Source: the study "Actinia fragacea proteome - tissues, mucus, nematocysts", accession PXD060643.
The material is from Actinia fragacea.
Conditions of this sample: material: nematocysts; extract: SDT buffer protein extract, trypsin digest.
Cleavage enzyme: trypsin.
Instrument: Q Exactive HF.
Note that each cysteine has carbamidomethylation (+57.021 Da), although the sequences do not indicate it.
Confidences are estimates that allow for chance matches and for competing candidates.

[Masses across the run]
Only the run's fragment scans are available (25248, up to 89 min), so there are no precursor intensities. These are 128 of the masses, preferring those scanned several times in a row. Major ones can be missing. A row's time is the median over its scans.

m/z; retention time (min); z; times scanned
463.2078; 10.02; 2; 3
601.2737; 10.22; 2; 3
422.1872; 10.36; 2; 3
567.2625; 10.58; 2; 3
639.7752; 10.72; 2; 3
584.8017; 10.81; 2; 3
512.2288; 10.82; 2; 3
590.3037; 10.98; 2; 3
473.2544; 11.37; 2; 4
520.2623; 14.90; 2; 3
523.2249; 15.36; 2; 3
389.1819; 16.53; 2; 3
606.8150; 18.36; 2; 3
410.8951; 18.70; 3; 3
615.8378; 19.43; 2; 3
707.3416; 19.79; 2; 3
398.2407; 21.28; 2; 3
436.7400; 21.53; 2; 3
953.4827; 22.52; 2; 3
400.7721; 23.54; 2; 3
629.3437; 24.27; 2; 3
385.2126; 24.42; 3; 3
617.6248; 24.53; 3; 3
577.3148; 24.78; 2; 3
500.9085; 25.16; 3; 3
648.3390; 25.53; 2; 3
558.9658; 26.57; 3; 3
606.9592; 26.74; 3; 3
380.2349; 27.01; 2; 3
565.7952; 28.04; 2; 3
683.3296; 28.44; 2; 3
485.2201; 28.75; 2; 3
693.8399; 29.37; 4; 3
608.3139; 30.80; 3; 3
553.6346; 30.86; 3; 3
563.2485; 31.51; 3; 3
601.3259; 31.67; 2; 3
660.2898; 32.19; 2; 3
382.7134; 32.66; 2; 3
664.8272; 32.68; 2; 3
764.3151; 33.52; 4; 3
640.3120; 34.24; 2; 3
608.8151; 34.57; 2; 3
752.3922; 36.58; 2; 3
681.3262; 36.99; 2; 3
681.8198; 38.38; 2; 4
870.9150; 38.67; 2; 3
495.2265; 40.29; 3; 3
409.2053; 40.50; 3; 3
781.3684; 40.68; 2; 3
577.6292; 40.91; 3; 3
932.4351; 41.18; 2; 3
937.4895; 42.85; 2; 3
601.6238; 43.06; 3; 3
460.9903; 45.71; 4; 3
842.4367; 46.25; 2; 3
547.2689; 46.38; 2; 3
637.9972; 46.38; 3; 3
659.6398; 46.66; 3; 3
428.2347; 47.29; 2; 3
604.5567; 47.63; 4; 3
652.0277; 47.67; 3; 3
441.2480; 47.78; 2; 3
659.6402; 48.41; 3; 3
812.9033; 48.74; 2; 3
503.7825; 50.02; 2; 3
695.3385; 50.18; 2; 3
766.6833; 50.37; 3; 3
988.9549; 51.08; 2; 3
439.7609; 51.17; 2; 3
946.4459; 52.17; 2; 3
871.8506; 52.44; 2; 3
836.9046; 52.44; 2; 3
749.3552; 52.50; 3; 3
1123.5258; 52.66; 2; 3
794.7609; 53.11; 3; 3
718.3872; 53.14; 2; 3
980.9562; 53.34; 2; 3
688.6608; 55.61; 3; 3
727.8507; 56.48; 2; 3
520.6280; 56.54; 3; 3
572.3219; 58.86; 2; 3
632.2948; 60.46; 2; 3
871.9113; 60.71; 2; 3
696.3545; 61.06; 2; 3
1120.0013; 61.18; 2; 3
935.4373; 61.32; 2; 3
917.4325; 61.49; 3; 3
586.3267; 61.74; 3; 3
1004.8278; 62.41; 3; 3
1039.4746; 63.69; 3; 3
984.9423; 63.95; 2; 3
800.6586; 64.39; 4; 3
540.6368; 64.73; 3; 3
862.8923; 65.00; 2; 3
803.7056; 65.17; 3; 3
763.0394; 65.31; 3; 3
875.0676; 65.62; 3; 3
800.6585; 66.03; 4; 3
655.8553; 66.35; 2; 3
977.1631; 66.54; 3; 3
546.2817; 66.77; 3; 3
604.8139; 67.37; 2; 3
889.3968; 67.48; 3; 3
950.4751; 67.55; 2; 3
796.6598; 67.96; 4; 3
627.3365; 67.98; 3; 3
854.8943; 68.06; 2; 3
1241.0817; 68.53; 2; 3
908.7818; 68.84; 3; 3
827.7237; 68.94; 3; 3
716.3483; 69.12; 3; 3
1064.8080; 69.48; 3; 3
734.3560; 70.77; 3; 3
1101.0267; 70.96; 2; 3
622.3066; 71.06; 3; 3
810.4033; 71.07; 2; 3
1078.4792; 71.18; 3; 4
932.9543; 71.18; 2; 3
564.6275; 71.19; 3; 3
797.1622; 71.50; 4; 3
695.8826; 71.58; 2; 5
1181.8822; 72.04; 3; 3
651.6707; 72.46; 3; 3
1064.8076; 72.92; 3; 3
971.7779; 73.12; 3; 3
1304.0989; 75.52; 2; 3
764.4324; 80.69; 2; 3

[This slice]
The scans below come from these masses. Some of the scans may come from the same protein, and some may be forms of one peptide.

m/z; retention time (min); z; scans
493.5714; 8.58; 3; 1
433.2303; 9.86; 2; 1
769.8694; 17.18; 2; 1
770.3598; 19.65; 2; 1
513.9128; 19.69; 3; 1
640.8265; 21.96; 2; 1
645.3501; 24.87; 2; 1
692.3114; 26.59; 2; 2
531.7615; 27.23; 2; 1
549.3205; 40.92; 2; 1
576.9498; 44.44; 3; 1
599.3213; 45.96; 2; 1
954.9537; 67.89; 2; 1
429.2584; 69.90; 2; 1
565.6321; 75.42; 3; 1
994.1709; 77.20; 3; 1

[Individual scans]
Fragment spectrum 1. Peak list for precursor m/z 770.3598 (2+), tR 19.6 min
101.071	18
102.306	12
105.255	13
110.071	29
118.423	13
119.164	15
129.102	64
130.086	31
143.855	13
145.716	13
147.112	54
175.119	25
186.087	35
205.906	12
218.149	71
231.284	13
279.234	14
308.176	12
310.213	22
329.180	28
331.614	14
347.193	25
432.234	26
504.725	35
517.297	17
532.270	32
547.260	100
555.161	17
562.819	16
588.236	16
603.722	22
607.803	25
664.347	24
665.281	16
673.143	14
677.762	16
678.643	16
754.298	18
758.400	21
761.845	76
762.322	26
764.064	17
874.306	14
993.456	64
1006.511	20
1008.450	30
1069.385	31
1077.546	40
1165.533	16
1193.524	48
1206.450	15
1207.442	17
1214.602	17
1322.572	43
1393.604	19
Peptide matches:
1) RFQN[+0.9840]GFQEGQEAK (confidence 99%)
Annotation: immonium Q at 101.071; y1-H2O at 129.102; y1-NH3 at 130.086; y1 at 147.112; GQ internal at 186.087; y2 at 218.149; y3-H2O at 329.180; y3 at 347.193; b3 at 432.234; b8++ at 504.725; y5 at 532.270; b4 at 547.260; p-NH3++ at 761.845; y9 at 993.456; b8 at 1008.450; a10 at 1165.533; b10 at 1193.524; b11 at 1322.572; b12 at 1393.604

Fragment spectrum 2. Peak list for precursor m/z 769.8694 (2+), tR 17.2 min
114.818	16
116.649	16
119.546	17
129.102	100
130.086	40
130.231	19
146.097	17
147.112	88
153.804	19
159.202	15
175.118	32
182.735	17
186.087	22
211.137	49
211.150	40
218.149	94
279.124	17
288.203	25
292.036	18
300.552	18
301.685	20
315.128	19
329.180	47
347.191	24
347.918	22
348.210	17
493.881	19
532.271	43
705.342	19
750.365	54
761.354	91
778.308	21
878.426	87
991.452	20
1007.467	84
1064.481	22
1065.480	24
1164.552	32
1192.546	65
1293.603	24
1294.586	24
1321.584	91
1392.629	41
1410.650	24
Compared with scan 1, the neutral mass is about 0.98 Da lighter. Recurring here: that scan's y1, y2, y3 and y5. Shifted by that mass: scan 1's b8 to 1007.467, b10 to 1192.546, b11 to 1321.584, b12 to 1392.629.
Peptide matches:
1) RFQNGFQEGQEAK (confidence 99%)
Annotation: y1-H2O at 129.102; y1-NH3 at 130.086; y1 at 147.112; GQ internal at 186.087; y2 at 218.149; QEG internal at 315.128; y3-H2O at 329.180; y3 at 347.191; y5 at 532.271; b6 at 750.365; p-NH3++ at 761.354; b7 at 878.426; b8 at 1007.467; b9 at 1064.481; b9 M+1 at 1065.480; a10 at 1164.552; b10 at 1192.546; b11 at 1321.584; b12 at 1392.629

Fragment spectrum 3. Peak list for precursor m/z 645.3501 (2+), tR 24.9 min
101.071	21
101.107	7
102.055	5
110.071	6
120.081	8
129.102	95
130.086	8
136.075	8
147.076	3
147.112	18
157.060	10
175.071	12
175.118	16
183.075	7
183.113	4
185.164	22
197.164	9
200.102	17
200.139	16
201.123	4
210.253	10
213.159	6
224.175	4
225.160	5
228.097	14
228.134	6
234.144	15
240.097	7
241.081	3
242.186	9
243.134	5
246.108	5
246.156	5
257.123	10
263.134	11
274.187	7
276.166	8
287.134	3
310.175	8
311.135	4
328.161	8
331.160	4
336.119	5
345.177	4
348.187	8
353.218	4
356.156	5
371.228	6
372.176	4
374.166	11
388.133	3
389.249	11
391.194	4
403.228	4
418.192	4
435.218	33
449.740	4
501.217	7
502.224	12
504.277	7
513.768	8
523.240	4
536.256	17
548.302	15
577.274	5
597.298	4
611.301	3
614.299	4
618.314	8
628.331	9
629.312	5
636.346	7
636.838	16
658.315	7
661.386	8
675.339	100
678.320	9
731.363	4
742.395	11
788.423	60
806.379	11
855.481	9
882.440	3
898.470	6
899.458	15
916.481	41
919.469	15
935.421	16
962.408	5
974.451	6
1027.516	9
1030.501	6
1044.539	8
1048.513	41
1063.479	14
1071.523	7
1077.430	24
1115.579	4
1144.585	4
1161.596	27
Peptide matches:
1) KLEEELISNSK (confidence 99%)
Annotation: a1 at 101.107; immonium E at 102.055; y1-H2O at 129.102; y1-NH3 at 130.086; y1 at 147.112; b2-H2O at 224.175; b2-NH3 at 225.160; y2 at 234.144; b2 at 242.186; y3-NH3 at 331.160; y3 at 348.187; b3-H2O at 353.218; b3 at 371.228; LEE internal at 372.176; EEE internal at 388.133; y4-NH3 at 418.192; y4 at 435.218; LEEE internal at 501.217; y5 at 548.302; b5-H2O at 611.301; b5 at 629.312; p-H2O++ at 636.346; p-NH3++ at 636.838; y6 at 661.386; b6 at 742.395; b7 at 855.481; y8 at 919.469; y9-H2O at 1030.501; y9 at 1048.513; y10 at 1161.596

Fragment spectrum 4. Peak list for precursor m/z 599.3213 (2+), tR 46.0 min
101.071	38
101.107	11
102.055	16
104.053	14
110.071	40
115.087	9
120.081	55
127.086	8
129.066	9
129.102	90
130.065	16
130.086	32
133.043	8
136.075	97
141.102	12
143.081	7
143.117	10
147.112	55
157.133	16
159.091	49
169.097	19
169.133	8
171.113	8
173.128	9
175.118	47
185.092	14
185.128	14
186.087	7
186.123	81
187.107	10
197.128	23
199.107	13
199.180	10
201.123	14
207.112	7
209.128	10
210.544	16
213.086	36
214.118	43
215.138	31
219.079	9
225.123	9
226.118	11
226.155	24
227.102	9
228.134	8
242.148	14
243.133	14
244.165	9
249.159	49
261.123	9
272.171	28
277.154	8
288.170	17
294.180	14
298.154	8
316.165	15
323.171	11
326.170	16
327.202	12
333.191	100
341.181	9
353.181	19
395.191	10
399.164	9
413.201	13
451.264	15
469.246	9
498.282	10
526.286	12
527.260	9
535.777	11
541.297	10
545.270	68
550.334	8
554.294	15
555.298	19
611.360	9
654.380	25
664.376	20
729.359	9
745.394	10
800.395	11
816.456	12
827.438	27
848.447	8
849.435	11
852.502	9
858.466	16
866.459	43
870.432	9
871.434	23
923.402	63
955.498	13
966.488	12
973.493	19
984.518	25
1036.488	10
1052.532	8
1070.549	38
Peptide matches:
1) ELQYNVYIR (confidence 90%)
Annotation: immonium Q at 101.071; a1 at 102.055; immonium Y at 136.075; y1 at 175.118; a2 at 215.138; b2-H2O at 225.123; b2 at 243.133; b3-H2O at 353.181; y3 at 451.264; y8-NH3++ at 526.286; y4 at 550.334; y5 at 664.376; b6-H2O at 729.359; y6 at 827.438; y7 at 955.498

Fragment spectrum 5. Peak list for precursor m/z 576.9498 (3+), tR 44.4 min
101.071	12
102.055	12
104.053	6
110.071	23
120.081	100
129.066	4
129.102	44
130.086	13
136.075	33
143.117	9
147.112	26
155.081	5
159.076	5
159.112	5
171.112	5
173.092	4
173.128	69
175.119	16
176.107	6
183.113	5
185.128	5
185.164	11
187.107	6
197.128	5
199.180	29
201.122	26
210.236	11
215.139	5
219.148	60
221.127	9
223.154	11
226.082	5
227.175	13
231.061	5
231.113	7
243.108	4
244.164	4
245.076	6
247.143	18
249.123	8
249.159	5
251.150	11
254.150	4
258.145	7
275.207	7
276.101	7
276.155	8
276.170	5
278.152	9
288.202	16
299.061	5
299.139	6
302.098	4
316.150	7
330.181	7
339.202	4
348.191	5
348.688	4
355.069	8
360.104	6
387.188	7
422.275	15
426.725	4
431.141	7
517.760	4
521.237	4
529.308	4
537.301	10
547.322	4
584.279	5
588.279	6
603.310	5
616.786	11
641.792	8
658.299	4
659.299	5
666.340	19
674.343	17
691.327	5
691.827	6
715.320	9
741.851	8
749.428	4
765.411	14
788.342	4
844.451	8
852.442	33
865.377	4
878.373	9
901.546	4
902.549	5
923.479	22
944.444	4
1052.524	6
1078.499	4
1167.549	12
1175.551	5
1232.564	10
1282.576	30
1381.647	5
Peptide matches:
1) VFTVDDEASVEDFKK (confidence 99%)
Annotation: immonium E at 102.055; immonium F at 120.081; y1-H2O at 129.102; y1-NH3 at 130.086; y1 at 147.112; a2 at 219.148; b2 at 247.143; ASV internal at 258.145; y2 at 275.207; TVD internal at 316.150; b3-H2O at 330.181; b3 at 348.191; DDE internal at 360.104; EASV internal at 387.188; y3 at 422.275; y7++ at 426.725; DDEA internal at 431.141; y9-H2O++ at 517.760; y4 at 537.301; y10++ at 584.279; y11++ at 641.792; b6-H2O at 659.299; y5 at 666.340; y12++ at 691.327; y12++ M+1 at 691.827; y13++ at 741.851; y6 at 765.411; b7-H2O at 788.342; y7 at 852.442; y8 at 923.479; y9 at 1052.524; y10 at 1167.549; y11 at 1282.576; y12 at 1381.647

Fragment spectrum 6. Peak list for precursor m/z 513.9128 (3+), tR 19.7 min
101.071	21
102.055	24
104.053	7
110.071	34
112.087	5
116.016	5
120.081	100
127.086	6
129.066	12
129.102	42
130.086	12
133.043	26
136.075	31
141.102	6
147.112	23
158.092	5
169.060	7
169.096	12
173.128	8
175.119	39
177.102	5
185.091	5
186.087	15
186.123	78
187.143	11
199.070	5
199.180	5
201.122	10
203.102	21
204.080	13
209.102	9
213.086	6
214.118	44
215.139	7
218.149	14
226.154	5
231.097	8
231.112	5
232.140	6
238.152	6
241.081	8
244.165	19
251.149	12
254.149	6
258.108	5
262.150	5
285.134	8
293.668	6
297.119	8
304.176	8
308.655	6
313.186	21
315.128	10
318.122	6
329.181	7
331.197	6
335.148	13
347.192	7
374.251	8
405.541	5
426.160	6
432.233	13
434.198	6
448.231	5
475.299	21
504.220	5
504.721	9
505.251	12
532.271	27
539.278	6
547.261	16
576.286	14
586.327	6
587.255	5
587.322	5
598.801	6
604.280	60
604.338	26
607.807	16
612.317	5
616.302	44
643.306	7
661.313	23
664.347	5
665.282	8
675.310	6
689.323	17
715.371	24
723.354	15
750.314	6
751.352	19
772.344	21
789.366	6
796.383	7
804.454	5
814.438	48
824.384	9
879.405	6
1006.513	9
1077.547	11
The same neutral mass as scan 1, at another charge and at about the same time. Shared peaks include scan 1's b3, b4, y1, y2, y3 and y5.
Peptide matches:
1) RFQN[+0.9840]GFQEGQEAK (confidence 98%)
Annotation: immonium Q at 101.071; immonium E at 102.055; immonium R-NH3 at 112.087; immonium F at 120.081; y1-H2O at 129.102; y1-NH3 at 130.086; y1 at 147.112; y2-NH3 at 201.122; y2 at 218.149; QEG-H2O internal at 297.119; b2 at 304.176; QEG internal at 315.128; y3-H2O at 329.181; y3 at 347.192; b3 at 432.233; y5 at 532.271; b4 at 547.261; a5 at 576.286; b5-NH3 at 587.255; b5 at 604.280; y6-H2O at 643.306; y6 at 661.313; a6 at 723.354; b6 at 751.352; y7-NH3 at 772.344; y7 at 789.366; b7 at 879.405

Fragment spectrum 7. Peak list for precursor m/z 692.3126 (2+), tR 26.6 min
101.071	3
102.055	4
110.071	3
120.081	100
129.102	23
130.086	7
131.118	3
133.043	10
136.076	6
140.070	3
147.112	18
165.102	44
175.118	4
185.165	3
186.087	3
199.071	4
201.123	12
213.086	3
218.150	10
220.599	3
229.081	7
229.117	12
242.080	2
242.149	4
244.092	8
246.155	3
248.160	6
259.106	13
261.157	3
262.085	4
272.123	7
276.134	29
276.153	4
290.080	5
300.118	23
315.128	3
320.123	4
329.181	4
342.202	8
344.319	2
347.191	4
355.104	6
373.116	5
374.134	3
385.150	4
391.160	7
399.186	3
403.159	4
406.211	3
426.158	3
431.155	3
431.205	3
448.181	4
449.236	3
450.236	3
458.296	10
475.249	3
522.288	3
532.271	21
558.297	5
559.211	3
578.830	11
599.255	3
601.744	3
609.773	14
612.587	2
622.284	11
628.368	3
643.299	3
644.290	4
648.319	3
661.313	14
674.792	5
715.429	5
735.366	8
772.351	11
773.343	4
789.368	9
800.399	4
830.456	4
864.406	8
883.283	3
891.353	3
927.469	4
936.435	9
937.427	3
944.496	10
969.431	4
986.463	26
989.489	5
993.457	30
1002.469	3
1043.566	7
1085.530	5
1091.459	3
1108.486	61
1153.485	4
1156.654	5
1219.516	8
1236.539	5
Relative to scan 1, the neutral mass is about 156.09 Da lighter. The peaks in common include scan 1's y1, y2, y3, y5 and y9. Moved by the same mass: scan 1's b3 to 276.134 (b2 here), b4 to 391.160 (b3 here).
Peptide matches:
1) FQN[+0.9840]GFQEGQEAK (confidence 99%)
Annotation: immonium Q at 101.071; immonium E at 102.055; immonium F at 120.081; y1-H2O at 129.102; y1-NH3 at 130.086; y1 at 147.112; GQ internal at 186.087; y2-NH3 at 201.123; y2 at 218.150; QN[+0.9840] internal at 244.092; b2-NH3 at 259.106; b2 at 276.134; QEG internal at 315.128; N[+0.9840]GF internal at 320.123; y3-H2O at 329.181; y3 at 347.191; b3-NH3 at 374.134; b3 at 391.160; b4-NH3 at 431.155; b4 at 448.181; y4 at 475.249; y5 at 532.271; y11-H2O++ at 609.773; y6-H2O at 643.299; y6-NH3 at 644.290; y6 at 661.313; y7-NH3 at 772.351; y7 at 789.368; b8-H2O at 891.353; y8 at 936.435; y9 at 993.457; y10-NH3 at 1091.459; y10 at 1108.486; y11 at 1236.539

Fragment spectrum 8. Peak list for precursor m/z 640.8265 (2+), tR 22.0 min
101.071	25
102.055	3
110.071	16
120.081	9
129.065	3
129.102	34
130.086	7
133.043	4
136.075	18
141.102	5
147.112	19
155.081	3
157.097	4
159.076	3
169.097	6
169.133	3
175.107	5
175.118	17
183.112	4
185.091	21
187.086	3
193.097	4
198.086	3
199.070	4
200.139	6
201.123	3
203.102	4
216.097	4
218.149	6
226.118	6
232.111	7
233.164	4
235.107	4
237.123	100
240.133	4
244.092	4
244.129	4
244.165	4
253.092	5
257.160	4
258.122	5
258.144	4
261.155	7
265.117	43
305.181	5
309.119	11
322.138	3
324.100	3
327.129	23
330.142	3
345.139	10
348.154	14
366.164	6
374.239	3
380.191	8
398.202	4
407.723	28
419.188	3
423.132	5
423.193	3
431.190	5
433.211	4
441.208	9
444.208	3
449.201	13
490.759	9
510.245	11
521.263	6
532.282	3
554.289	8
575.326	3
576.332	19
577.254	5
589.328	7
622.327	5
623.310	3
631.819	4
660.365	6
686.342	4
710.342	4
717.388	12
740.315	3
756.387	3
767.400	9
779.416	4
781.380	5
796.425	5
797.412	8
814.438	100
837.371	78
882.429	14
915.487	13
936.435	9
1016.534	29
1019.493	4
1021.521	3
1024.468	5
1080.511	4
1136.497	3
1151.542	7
Peptide matches:
1) TYTTPGASQINK (confidence 99%)
Annotation: immonium Q at 101.071; GA internal at 129.065; y1-H2O at 129.102; y1-NH3 at 130.086; immonium Y at 136.075; y1 at 147.112; PG internal at 155.081; AS internal at 159.076; TT-CO internal at 175.107; TT-H2O internal at 185.091; SQ-H2O internal at 198.086; TT internal at 203.102; SQ internal at 216.097; PGA internal at 226.118; a2 at 237.123; y2-NH3 at 244.129; y2 at 261.155; b2 at 265.117; b3-H2O at 348.154; b3 at 366.164; y3 at 374.239; y8++ at 407.723; PGASQ internal at 441.208; b4-H2O at 449.201; PGASQI internal at 554.289; y5 at 589.328; p-H2O++ at 631.819; y6 at 660.365; y7 at 717.388; y8-H2O at 796.425; y8-NH3 at 797.412; y8 at 814.438; y9 at 915.487; y10 at 1016.534

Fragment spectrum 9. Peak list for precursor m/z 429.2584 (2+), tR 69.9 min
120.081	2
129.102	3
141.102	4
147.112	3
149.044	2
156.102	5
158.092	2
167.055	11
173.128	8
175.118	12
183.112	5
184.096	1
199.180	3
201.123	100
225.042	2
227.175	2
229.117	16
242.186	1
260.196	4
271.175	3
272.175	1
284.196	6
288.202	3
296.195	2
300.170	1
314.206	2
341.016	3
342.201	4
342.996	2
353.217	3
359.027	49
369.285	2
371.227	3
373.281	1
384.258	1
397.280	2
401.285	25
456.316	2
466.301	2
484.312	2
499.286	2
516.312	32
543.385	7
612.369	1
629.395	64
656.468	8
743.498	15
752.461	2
Peptide matches:
1) LDLDILR (confidence 80%)
2) IDLDLLR (confidence 10%)
3) IDIDLLR (confidence 10%)
The I/L forms fit the peaks equally well.
Annotation, assuming the first: y1-NH3 at 158.092; y1 at 175.118; IL-CO internal at 199.180; a2 at 201.123; IL internal at 227.175; b2 at 229.117; y2-NH3 at 271.175; y2 at 288.202; a3 at 314.206; b3 at 342.201; y3-NH3 at 384.258; y3 at 401.285; y4-NH3 at 499.286; y4 at 516.312; y5-NH3 at 612.369; y5 at 629.395

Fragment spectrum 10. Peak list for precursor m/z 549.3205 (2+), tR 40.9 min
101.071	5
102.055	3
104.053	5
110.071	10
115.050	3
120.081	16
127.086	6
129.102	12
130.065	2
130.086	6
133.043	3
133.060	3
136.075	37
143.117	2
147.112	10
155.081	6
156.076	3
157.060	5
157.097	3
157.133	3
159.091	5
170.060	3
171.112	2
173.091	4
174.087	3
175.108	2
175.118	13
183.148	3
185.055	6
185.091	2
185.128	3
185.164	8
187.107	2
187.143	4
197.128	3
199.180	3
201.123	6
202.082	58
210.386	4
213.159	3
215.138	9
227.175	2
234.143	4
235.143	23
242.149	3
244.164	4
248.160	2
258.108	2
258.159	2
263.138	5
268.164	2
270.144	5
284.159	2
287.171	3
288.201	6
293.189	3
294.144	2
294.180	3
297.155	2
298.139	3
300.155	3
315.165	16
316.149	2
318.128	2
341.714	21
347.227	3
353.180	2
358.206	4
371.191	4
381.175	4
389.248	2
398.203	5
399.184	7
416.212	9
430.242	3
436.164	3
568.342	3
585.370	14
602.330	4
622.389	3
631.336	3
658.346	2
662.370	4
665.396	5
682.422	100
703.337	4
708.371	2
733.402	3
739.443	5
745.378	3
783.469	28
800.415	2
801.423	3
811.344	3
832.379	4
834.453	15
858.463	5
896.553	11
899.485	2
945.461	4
Peptide matches:
1) SNLTPPVTLR (confidence 99%)
Annotation: a2 at 174.087; y1 at 175.118; b2-NH3 at 185.055; LT-CO internal at 187.143; PV internal at 197.128; VT internal at 201.123; b2 at 202.082; LT internal at 215.138; a3 at 287.171; y2 at 288.201; y5++ at 293.189; PPV internal at 294.180; b3-H2O at 297.155; b3-NH3 at 298.139; b3 at 315.165; y6++ at 341.714; y3 at 389.248; b4-H2O at 398.203; b4-NH3 at 399.184; b4 at 416.212; y5-NH3 at 568.342; y5 at 585.370; y6-NH3 at 665.396; y6 at 682.422; y7 at 783.469; y8 at 896.553

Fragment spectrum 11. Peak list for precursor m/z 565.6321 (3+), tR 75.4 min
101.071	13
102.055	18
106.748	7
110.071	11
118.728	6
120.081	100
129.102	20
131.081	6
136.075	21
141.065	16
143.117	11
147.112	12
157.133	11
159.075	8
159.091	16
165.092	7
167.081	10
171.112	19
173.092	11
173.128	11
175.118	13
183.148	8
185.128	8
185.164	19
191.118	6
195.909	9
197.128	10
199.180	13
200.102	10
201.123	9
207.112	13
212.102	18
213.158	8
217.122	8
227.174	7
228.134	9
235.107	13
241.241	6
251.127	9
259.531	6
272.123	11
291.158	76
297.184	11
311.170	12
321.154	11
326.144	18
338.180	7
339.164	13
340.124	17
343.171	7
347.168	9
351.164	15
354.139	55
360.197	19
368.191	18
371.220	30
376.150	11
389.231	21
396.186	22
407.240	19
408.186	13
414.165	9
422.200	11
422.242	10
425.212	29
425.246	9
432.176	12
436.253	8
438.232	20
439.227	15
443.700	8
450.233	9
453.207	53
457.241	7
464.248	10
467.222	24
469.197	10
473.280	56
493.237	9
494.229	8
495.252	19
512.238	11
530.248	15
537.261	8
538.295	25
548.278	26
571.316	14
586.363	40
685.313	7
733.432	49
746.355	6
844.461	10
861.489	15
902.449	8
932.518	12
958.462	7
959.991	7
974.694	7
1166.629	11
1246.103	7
Peptide matches:
1) GTAEAVSFAQFLINAR (confidence 99%)
Annotation: immonium Q at 101.071; immonium E at 102.055; immonium F at 120.081; a2 at 131.081; b2-H2O at 141.065; b2 at 159.075; y1 at 175.118; b3-H2O at 212.102; AEA internal at 272.123; y3-NH3 at 343.171; FAQ internal at 347.168; y3 at 360.197; y4 at 473.280; y5 at 586.363; y6 at 733.432; y7-NH3 at 844.461; y7 at 861.489; y8 at 932.518; y10 at 1166.629

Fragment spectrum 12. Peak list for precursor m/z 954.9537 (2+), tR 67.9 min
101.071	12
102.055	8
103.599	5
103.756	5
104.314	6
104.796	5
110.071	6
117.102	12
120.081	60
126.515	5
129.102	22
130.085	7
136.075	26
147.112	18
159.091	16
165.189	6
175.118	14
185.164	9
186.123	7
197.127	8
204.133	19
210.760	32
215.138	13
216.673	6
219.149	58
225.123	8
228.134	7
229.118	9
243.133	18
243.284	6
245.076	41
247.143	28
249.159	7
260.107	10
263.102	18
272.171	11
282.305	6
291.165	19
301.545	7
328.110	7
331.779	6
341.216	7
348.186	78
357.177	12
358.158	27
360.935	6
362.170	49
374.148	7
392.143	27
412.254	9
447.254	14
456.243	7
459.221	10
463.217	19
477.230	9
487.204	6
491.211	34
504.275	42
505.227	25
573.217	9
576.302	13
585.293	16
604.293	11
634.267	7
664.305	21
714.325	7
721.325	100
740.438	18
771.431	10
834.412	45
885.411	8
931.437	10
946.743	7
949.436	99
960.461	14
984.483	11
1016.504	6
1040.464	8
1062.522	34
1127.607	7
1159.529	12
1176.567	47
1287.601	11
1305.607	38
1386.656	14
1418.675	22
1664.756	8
Peptide matches:
1) VFDELENLDLGCGVGSGK (confidence 99%)
Annotation: immonium E at 102.055; immonium F at 120.081; y1-H2O at 129.102; y1-NH3 at 130.085; y1 at 147.112; y2-H2O at 186.123; y2 at 204.133; EL-CO internal at 215.138; a2 at 219.149; EL-H2O internal at 225.123; NL internal at 228.134; LD internal at 229.118; EL internal at 243.133; DE internal at 245.076; b2 at 247.143; FD internal at 263.102; y3 at 291.165; y4 at 348.186; LEN internal at 357.177; DEL internal at 358.158; b3 at 362.170; GCGV internal at 374.148; FDE internal at 392.143; y5 at 447.254; NLDL internal at 456.243; a4 at 463.217; DELE internal at 487.204; b4 at 491.211; y6 at 504.275; FDEL internal at 505.227; a5 at 576.302; b5 at 604.293; y7 at 664.305; y8 at 721.325; y9 at 834.412; y10 at 949.436; b8 at 960.461; y11 at 1062.522; y12-NH3 at 1159.529; y12 at 1176.567; y13-H2O at 1287.601; y13 at 1305.607; y14 at 1418.675

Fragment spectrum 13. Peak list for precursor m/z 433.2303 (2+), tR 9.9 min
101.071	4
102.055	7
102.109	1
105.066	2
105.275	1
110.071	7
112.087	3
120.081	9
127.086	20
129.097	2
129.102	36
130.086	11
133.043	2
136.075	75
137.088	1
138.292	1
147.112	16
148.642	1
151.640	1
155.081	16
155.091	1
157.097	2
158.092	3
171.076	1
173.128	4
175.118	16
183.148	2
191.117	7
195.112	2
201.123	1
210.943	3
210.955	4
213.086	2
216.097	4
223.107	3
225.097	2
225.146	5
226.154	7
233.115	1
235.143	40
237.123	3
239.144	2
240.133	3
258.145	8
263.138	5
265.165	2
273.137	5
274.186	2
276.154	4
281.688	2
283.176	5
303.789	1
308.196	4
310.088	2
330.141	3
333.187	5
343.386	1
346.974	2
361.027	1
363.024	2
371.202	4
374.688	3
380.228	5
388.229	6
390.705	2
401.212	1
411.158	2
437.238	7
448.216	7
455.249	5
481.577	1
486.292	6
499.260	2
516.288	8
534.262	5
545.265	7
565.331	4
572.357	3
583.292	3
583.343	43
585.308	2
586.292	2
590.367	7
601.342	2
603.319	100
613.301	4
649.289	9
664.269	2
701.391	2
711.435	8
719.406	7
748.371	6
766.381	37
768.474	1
Peptide matches:
1) VYSQNVR (confidence 99%)
Annotation: immonium Q at 101.071; immonium R-NH3 at 112.087; immonium Y at 136.075; y1-NH3 at 158.092; y1 at 175.118; SQ internal at 216.097; a2 at 235.143; b2 at 263.138; y2 at 274.186; SQN internal at 330.141; y3-NH3 at 371.202; y6-H2O++ at 374.688; y3 at 388.229; y4-NH3 at 499.260; y4 at 516.288; y5-H2O at 585.308; y5-NH3 at 586.292; y5 at 603.319; y6-H2O at 748.371; y6 at 766.381

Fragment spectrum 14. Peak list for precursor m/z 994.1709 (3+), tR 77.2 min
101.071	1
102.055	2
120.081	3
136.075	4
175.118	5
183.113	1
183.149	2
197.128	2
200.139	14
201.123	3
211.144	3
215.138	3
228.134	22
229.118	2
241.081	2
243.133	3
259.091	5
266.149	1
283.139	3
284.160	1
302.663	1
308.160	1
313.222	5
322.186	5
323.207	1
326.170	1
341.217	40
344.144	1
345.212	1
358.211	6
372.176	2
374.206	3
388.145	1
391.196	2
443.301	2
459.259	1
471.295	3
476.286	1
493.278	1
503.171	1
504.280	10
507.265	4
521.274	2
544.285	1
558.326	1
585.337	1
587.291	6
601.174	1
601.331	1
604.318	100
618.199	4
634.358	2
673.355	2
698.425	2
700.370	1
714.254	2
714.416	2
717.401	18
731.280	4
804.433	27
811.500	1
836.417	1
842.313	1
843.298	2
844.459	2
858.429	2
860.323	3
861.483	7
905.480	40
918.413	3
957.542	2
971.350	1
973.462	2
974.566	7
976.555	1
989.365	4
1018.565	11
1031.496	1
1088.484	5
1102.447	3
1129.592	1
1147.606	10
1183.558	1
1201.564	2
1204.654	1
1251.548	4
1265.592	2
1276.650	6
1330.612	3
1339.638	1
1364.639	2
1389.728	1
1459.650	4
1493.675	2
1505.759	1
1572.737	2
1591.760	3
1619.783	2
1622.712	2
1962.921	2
Peptide matches:
1) NLIYPLFISDNADDLEEITSLPGQFR (confidence 99%)
Annotation: immonium Q at 101.071; immonium E at 102.055; immonium F at 120.081; immonium Y at 136.075; y1 at 175.118; IS-H2O internal at 183.113; PL-CO internal at 183.149; IT-H2O internal at 197.128; a2 at 200.139; IS internal at 201.123; PL internal at 211.144; IT internal at 215.138; b2 at 228.134; DL internal at 229.118; EE-H2O internal at 241.081; LE internal at 243.133; EE internal at 259.091; PGQ internal at 283.139; y5++ at 302.663; a3 at 313.222; y2 at 322.186; b3-H2O at 323.207; b3 at 341.217; DDL internal at 344.144; PLF internal at 358.211; LEE internal at 372.176; IYP internal at 374.206; SDNA internal at 388.145; PLFI internal at 471.295; a4 at 476.286; b4 at 504.280; y4 at 507.265; YPLF internal at 521.274; PLFIS internal at 558.326; y5-NH3 at 587.291; b5 at 601.331; y5 at 604.318; PLFISD internal at 673.355; y6-NH3 at 700.370; b6 at 714.416; y6 at 717.401; y7 at 804.433; b7-NH3 at 844.459; b7 at 861.483; y8 at 905.480; b8-NH3 at 957.542; b8 at 974.566; y9 at 1018.565; y10-H2O at 1129.592; y10 at 1147.606; y11 at 1276.650; y12 at 1389.728; b14 at 1591.760; y14 at 1619.783; b17 at 1962.921

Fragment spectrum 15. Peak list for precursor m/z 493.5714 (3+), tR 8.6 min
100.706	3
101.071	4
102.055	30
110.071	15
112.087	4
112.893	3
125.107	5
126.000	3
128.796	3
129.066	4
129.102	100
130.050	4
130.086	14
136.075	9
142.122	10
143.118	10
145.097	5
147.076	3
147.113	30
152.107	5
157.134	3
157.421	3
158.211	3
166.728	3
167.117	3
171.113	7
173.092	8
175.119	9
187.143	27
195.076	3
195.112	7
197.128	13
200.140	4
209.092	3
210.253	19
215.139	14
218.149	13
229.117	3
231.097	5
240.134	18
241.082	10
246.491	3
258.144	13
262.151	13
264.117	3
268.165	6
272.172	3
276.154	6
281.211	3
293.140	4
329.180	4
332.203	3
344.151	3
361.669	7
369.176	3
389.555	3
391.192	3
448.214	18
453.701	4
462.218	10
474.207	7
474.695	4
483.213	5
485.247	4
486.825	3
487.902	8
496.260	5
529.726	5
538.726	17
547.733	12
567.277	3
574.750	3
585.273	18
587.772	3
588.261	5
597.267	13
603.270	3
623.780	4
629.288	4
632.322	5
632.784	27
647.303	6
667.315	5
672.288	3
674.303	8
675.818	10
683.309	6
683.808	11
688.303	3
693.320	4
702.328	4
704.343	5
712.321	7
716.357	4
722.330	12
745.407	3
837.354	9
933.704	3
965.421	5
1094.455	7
Peptide matches:
1) LTAVEQDHHGESR (confidence 99%)
Annotation: immonium Q at 101.071; immonium E at 102.055; immonium H at 110.071; immonium R-NH3 at 112.087; y1 at 175.119; a2 at 187.143; b2-H2O at 197.128; b2 at 215.139; y2 at 262.151; b3-H2O at 268.165; y5++ at 293.140; y6++ at 361.669; y3 at 391.192; y4 at 448.214; y8-H2O++ at 474.207; y8-NH3++ at 474.695; y8++ at 483.213; y9-H2O++ at 538.726; y9++ at 547.733; y5 at 585.273; y10-H2O++ at 588.261; y10++ at 597.267; y11-H2O++ at 623.780; y11++ at 632.784; y12-H2O++ at 674.303; y12++ at 683.309; y6 at 722.330; y7 at 837.354; y8 at 965.421; y9 at 1094.455

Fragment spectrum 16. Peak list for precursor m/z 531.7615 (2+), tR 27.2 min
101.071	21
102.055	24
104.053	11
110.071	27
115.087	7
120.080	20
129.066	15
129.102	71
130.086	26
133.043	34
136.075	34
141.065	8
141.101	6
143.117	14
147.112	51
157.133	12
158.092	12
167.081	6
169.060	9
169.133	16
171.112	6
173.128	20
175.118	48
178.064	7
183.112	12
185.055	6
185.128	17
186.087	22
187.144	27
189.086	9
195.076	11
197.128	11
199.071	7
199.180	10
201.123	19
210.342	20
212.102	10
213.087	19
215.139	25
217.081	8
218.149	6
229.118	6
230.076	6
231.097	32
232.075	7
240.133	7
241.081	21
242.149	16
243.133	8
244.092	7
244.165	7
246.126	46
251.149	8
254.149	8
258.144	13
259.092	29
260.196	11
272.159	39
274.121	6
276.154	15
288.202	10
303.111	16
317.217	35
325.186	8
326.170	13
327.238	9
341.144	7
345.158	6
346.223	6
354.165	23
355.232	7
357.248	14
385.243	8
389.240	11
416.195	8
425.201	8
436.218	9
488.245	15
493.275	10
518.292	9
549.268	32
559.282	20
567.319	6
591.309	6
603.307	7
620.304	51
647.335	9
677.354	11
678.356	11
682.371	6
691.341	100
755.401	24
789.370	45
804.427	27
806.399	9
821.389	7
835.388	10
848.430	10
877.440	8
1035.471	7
Peptide matches:
1) EEIAACIEK (confidence 99%)
Annotation: a1 at 102.055; y1-H2O at 129.102; y1-NH3 at 130.086; immonium C(cam) at 133.043; y1 at 147.112; a2 at 231.097; b2-H2O at 241.081; y2-H2O at 258.144; b2 at 259.092; y2 at 276.154; AAC internal at 303.111; ACI internal at 345.158; b3-H2O at 354.165; y3 at 389.240; IAAC internal at 416.195; b4-H2O at 425.201; y4 at 549.268; y5 at 620.304; y6 at 691.341; y7 at 804.427

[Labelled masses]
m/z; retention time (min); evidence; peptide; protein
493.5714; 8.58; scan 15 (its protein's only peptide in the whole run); LTAVEQDHHGESR; Signal recognition particle 14 kDa protein (A0A6P8HVY9) (rests on one peptide)
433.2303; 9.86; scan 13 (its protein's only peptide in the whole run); VYSQNVR; AMP deaminase (A0A6P8HQ49) (rests on one peptide)
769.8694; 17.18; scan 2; RFQNGFQEGQEAK; Ribosomal protein L37 (A0A6P8I926)
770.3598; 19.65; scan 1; RFQN[+0.9840]GFQEGQEAK; Ribosomal protein L37 (A0A6P8I926)
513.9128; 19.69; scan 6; RFQN[+0.9840]GFQEGQEAK; Ribosomal protein L37 (A0A6P8I926)
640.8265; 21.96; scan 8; TYTTPGASQINK; Striatin-like (A0A6P8I0P0)
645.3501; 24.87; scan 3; KLEEELISNSK; Poly(RC)-binding protein 3-like (A0A6P8HW35)
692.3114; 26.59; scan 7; FQN[+0.9840]GFQEGQEAK; Ribosomal protein L37 (A0A6P8I926)
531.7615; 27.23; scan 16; EEIAACIEK; 26S proteasome non-ATPase regulatory subunit 8 (A0A6P8I078)
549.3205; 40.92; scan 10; SNLTPPVTLR; Poly(RC)-binding protein 3-like (A0A6P8HW35)
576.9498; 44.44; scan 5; VFTVDDEASVEDFKK; Large proline-rich protein BAG6 (A0A6P8HQV2)
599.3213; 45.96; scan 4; ELQYNVYIR; 26S proteasome non-ATPase regulatory subunit 8 (A0A6P8I078)
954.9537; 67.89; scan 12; VFDELENLDLGCGVGSGK; Complement C3-like isoform X1 (A0A6P8J3B6)
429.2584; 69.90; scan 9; LDLDILR (I or L uncertain); Large proline-rich protein BAG6 (A0A6P8HQV2)
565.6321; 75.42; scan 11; GTAEAVSFAQFLINAR; Poly(RC)-binding protein 3-like (A0A6P8HW35)
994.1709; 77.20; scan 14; NLIYPLFISDNADDLEEITSLPGQFR; Delta-aminolevulinic acid dehydratase (A0A6P8HWX5)

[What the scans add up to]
- Scans 1, 2, 6 and 7: 2 peptides of Ribosomal protein L37 (LOC116297128, A0A6P8I926, Actinia tenebrosa). These scans cover residues 73-85 of its 101 residues.
- Scans 3, 10 and 11: 3 peptides of Poly(RC)-binding protein 3-like (LOC116296707, A0A6P8HW35, Actinia tenebrosa). These scans cover residues 175-195 and 394-409 of its 436 residues.
- Scans 4 and 16: 2 peptides of 26S proteasome non-ATPase regulatory subunit 8 (LOC116296950, A0A6P8I078, Actinia tenebrosa). These scans cover residues 137-145 and 187-195 of its 268 residues.
- Scans 5 and 9: 2 peptides of Large proline-rich protein BAG6 (LOC116291962, A0A6P8HQV2, Actinia tenebrosa). These scans cover residues 15-29 and 645-651 of its 1113 residues.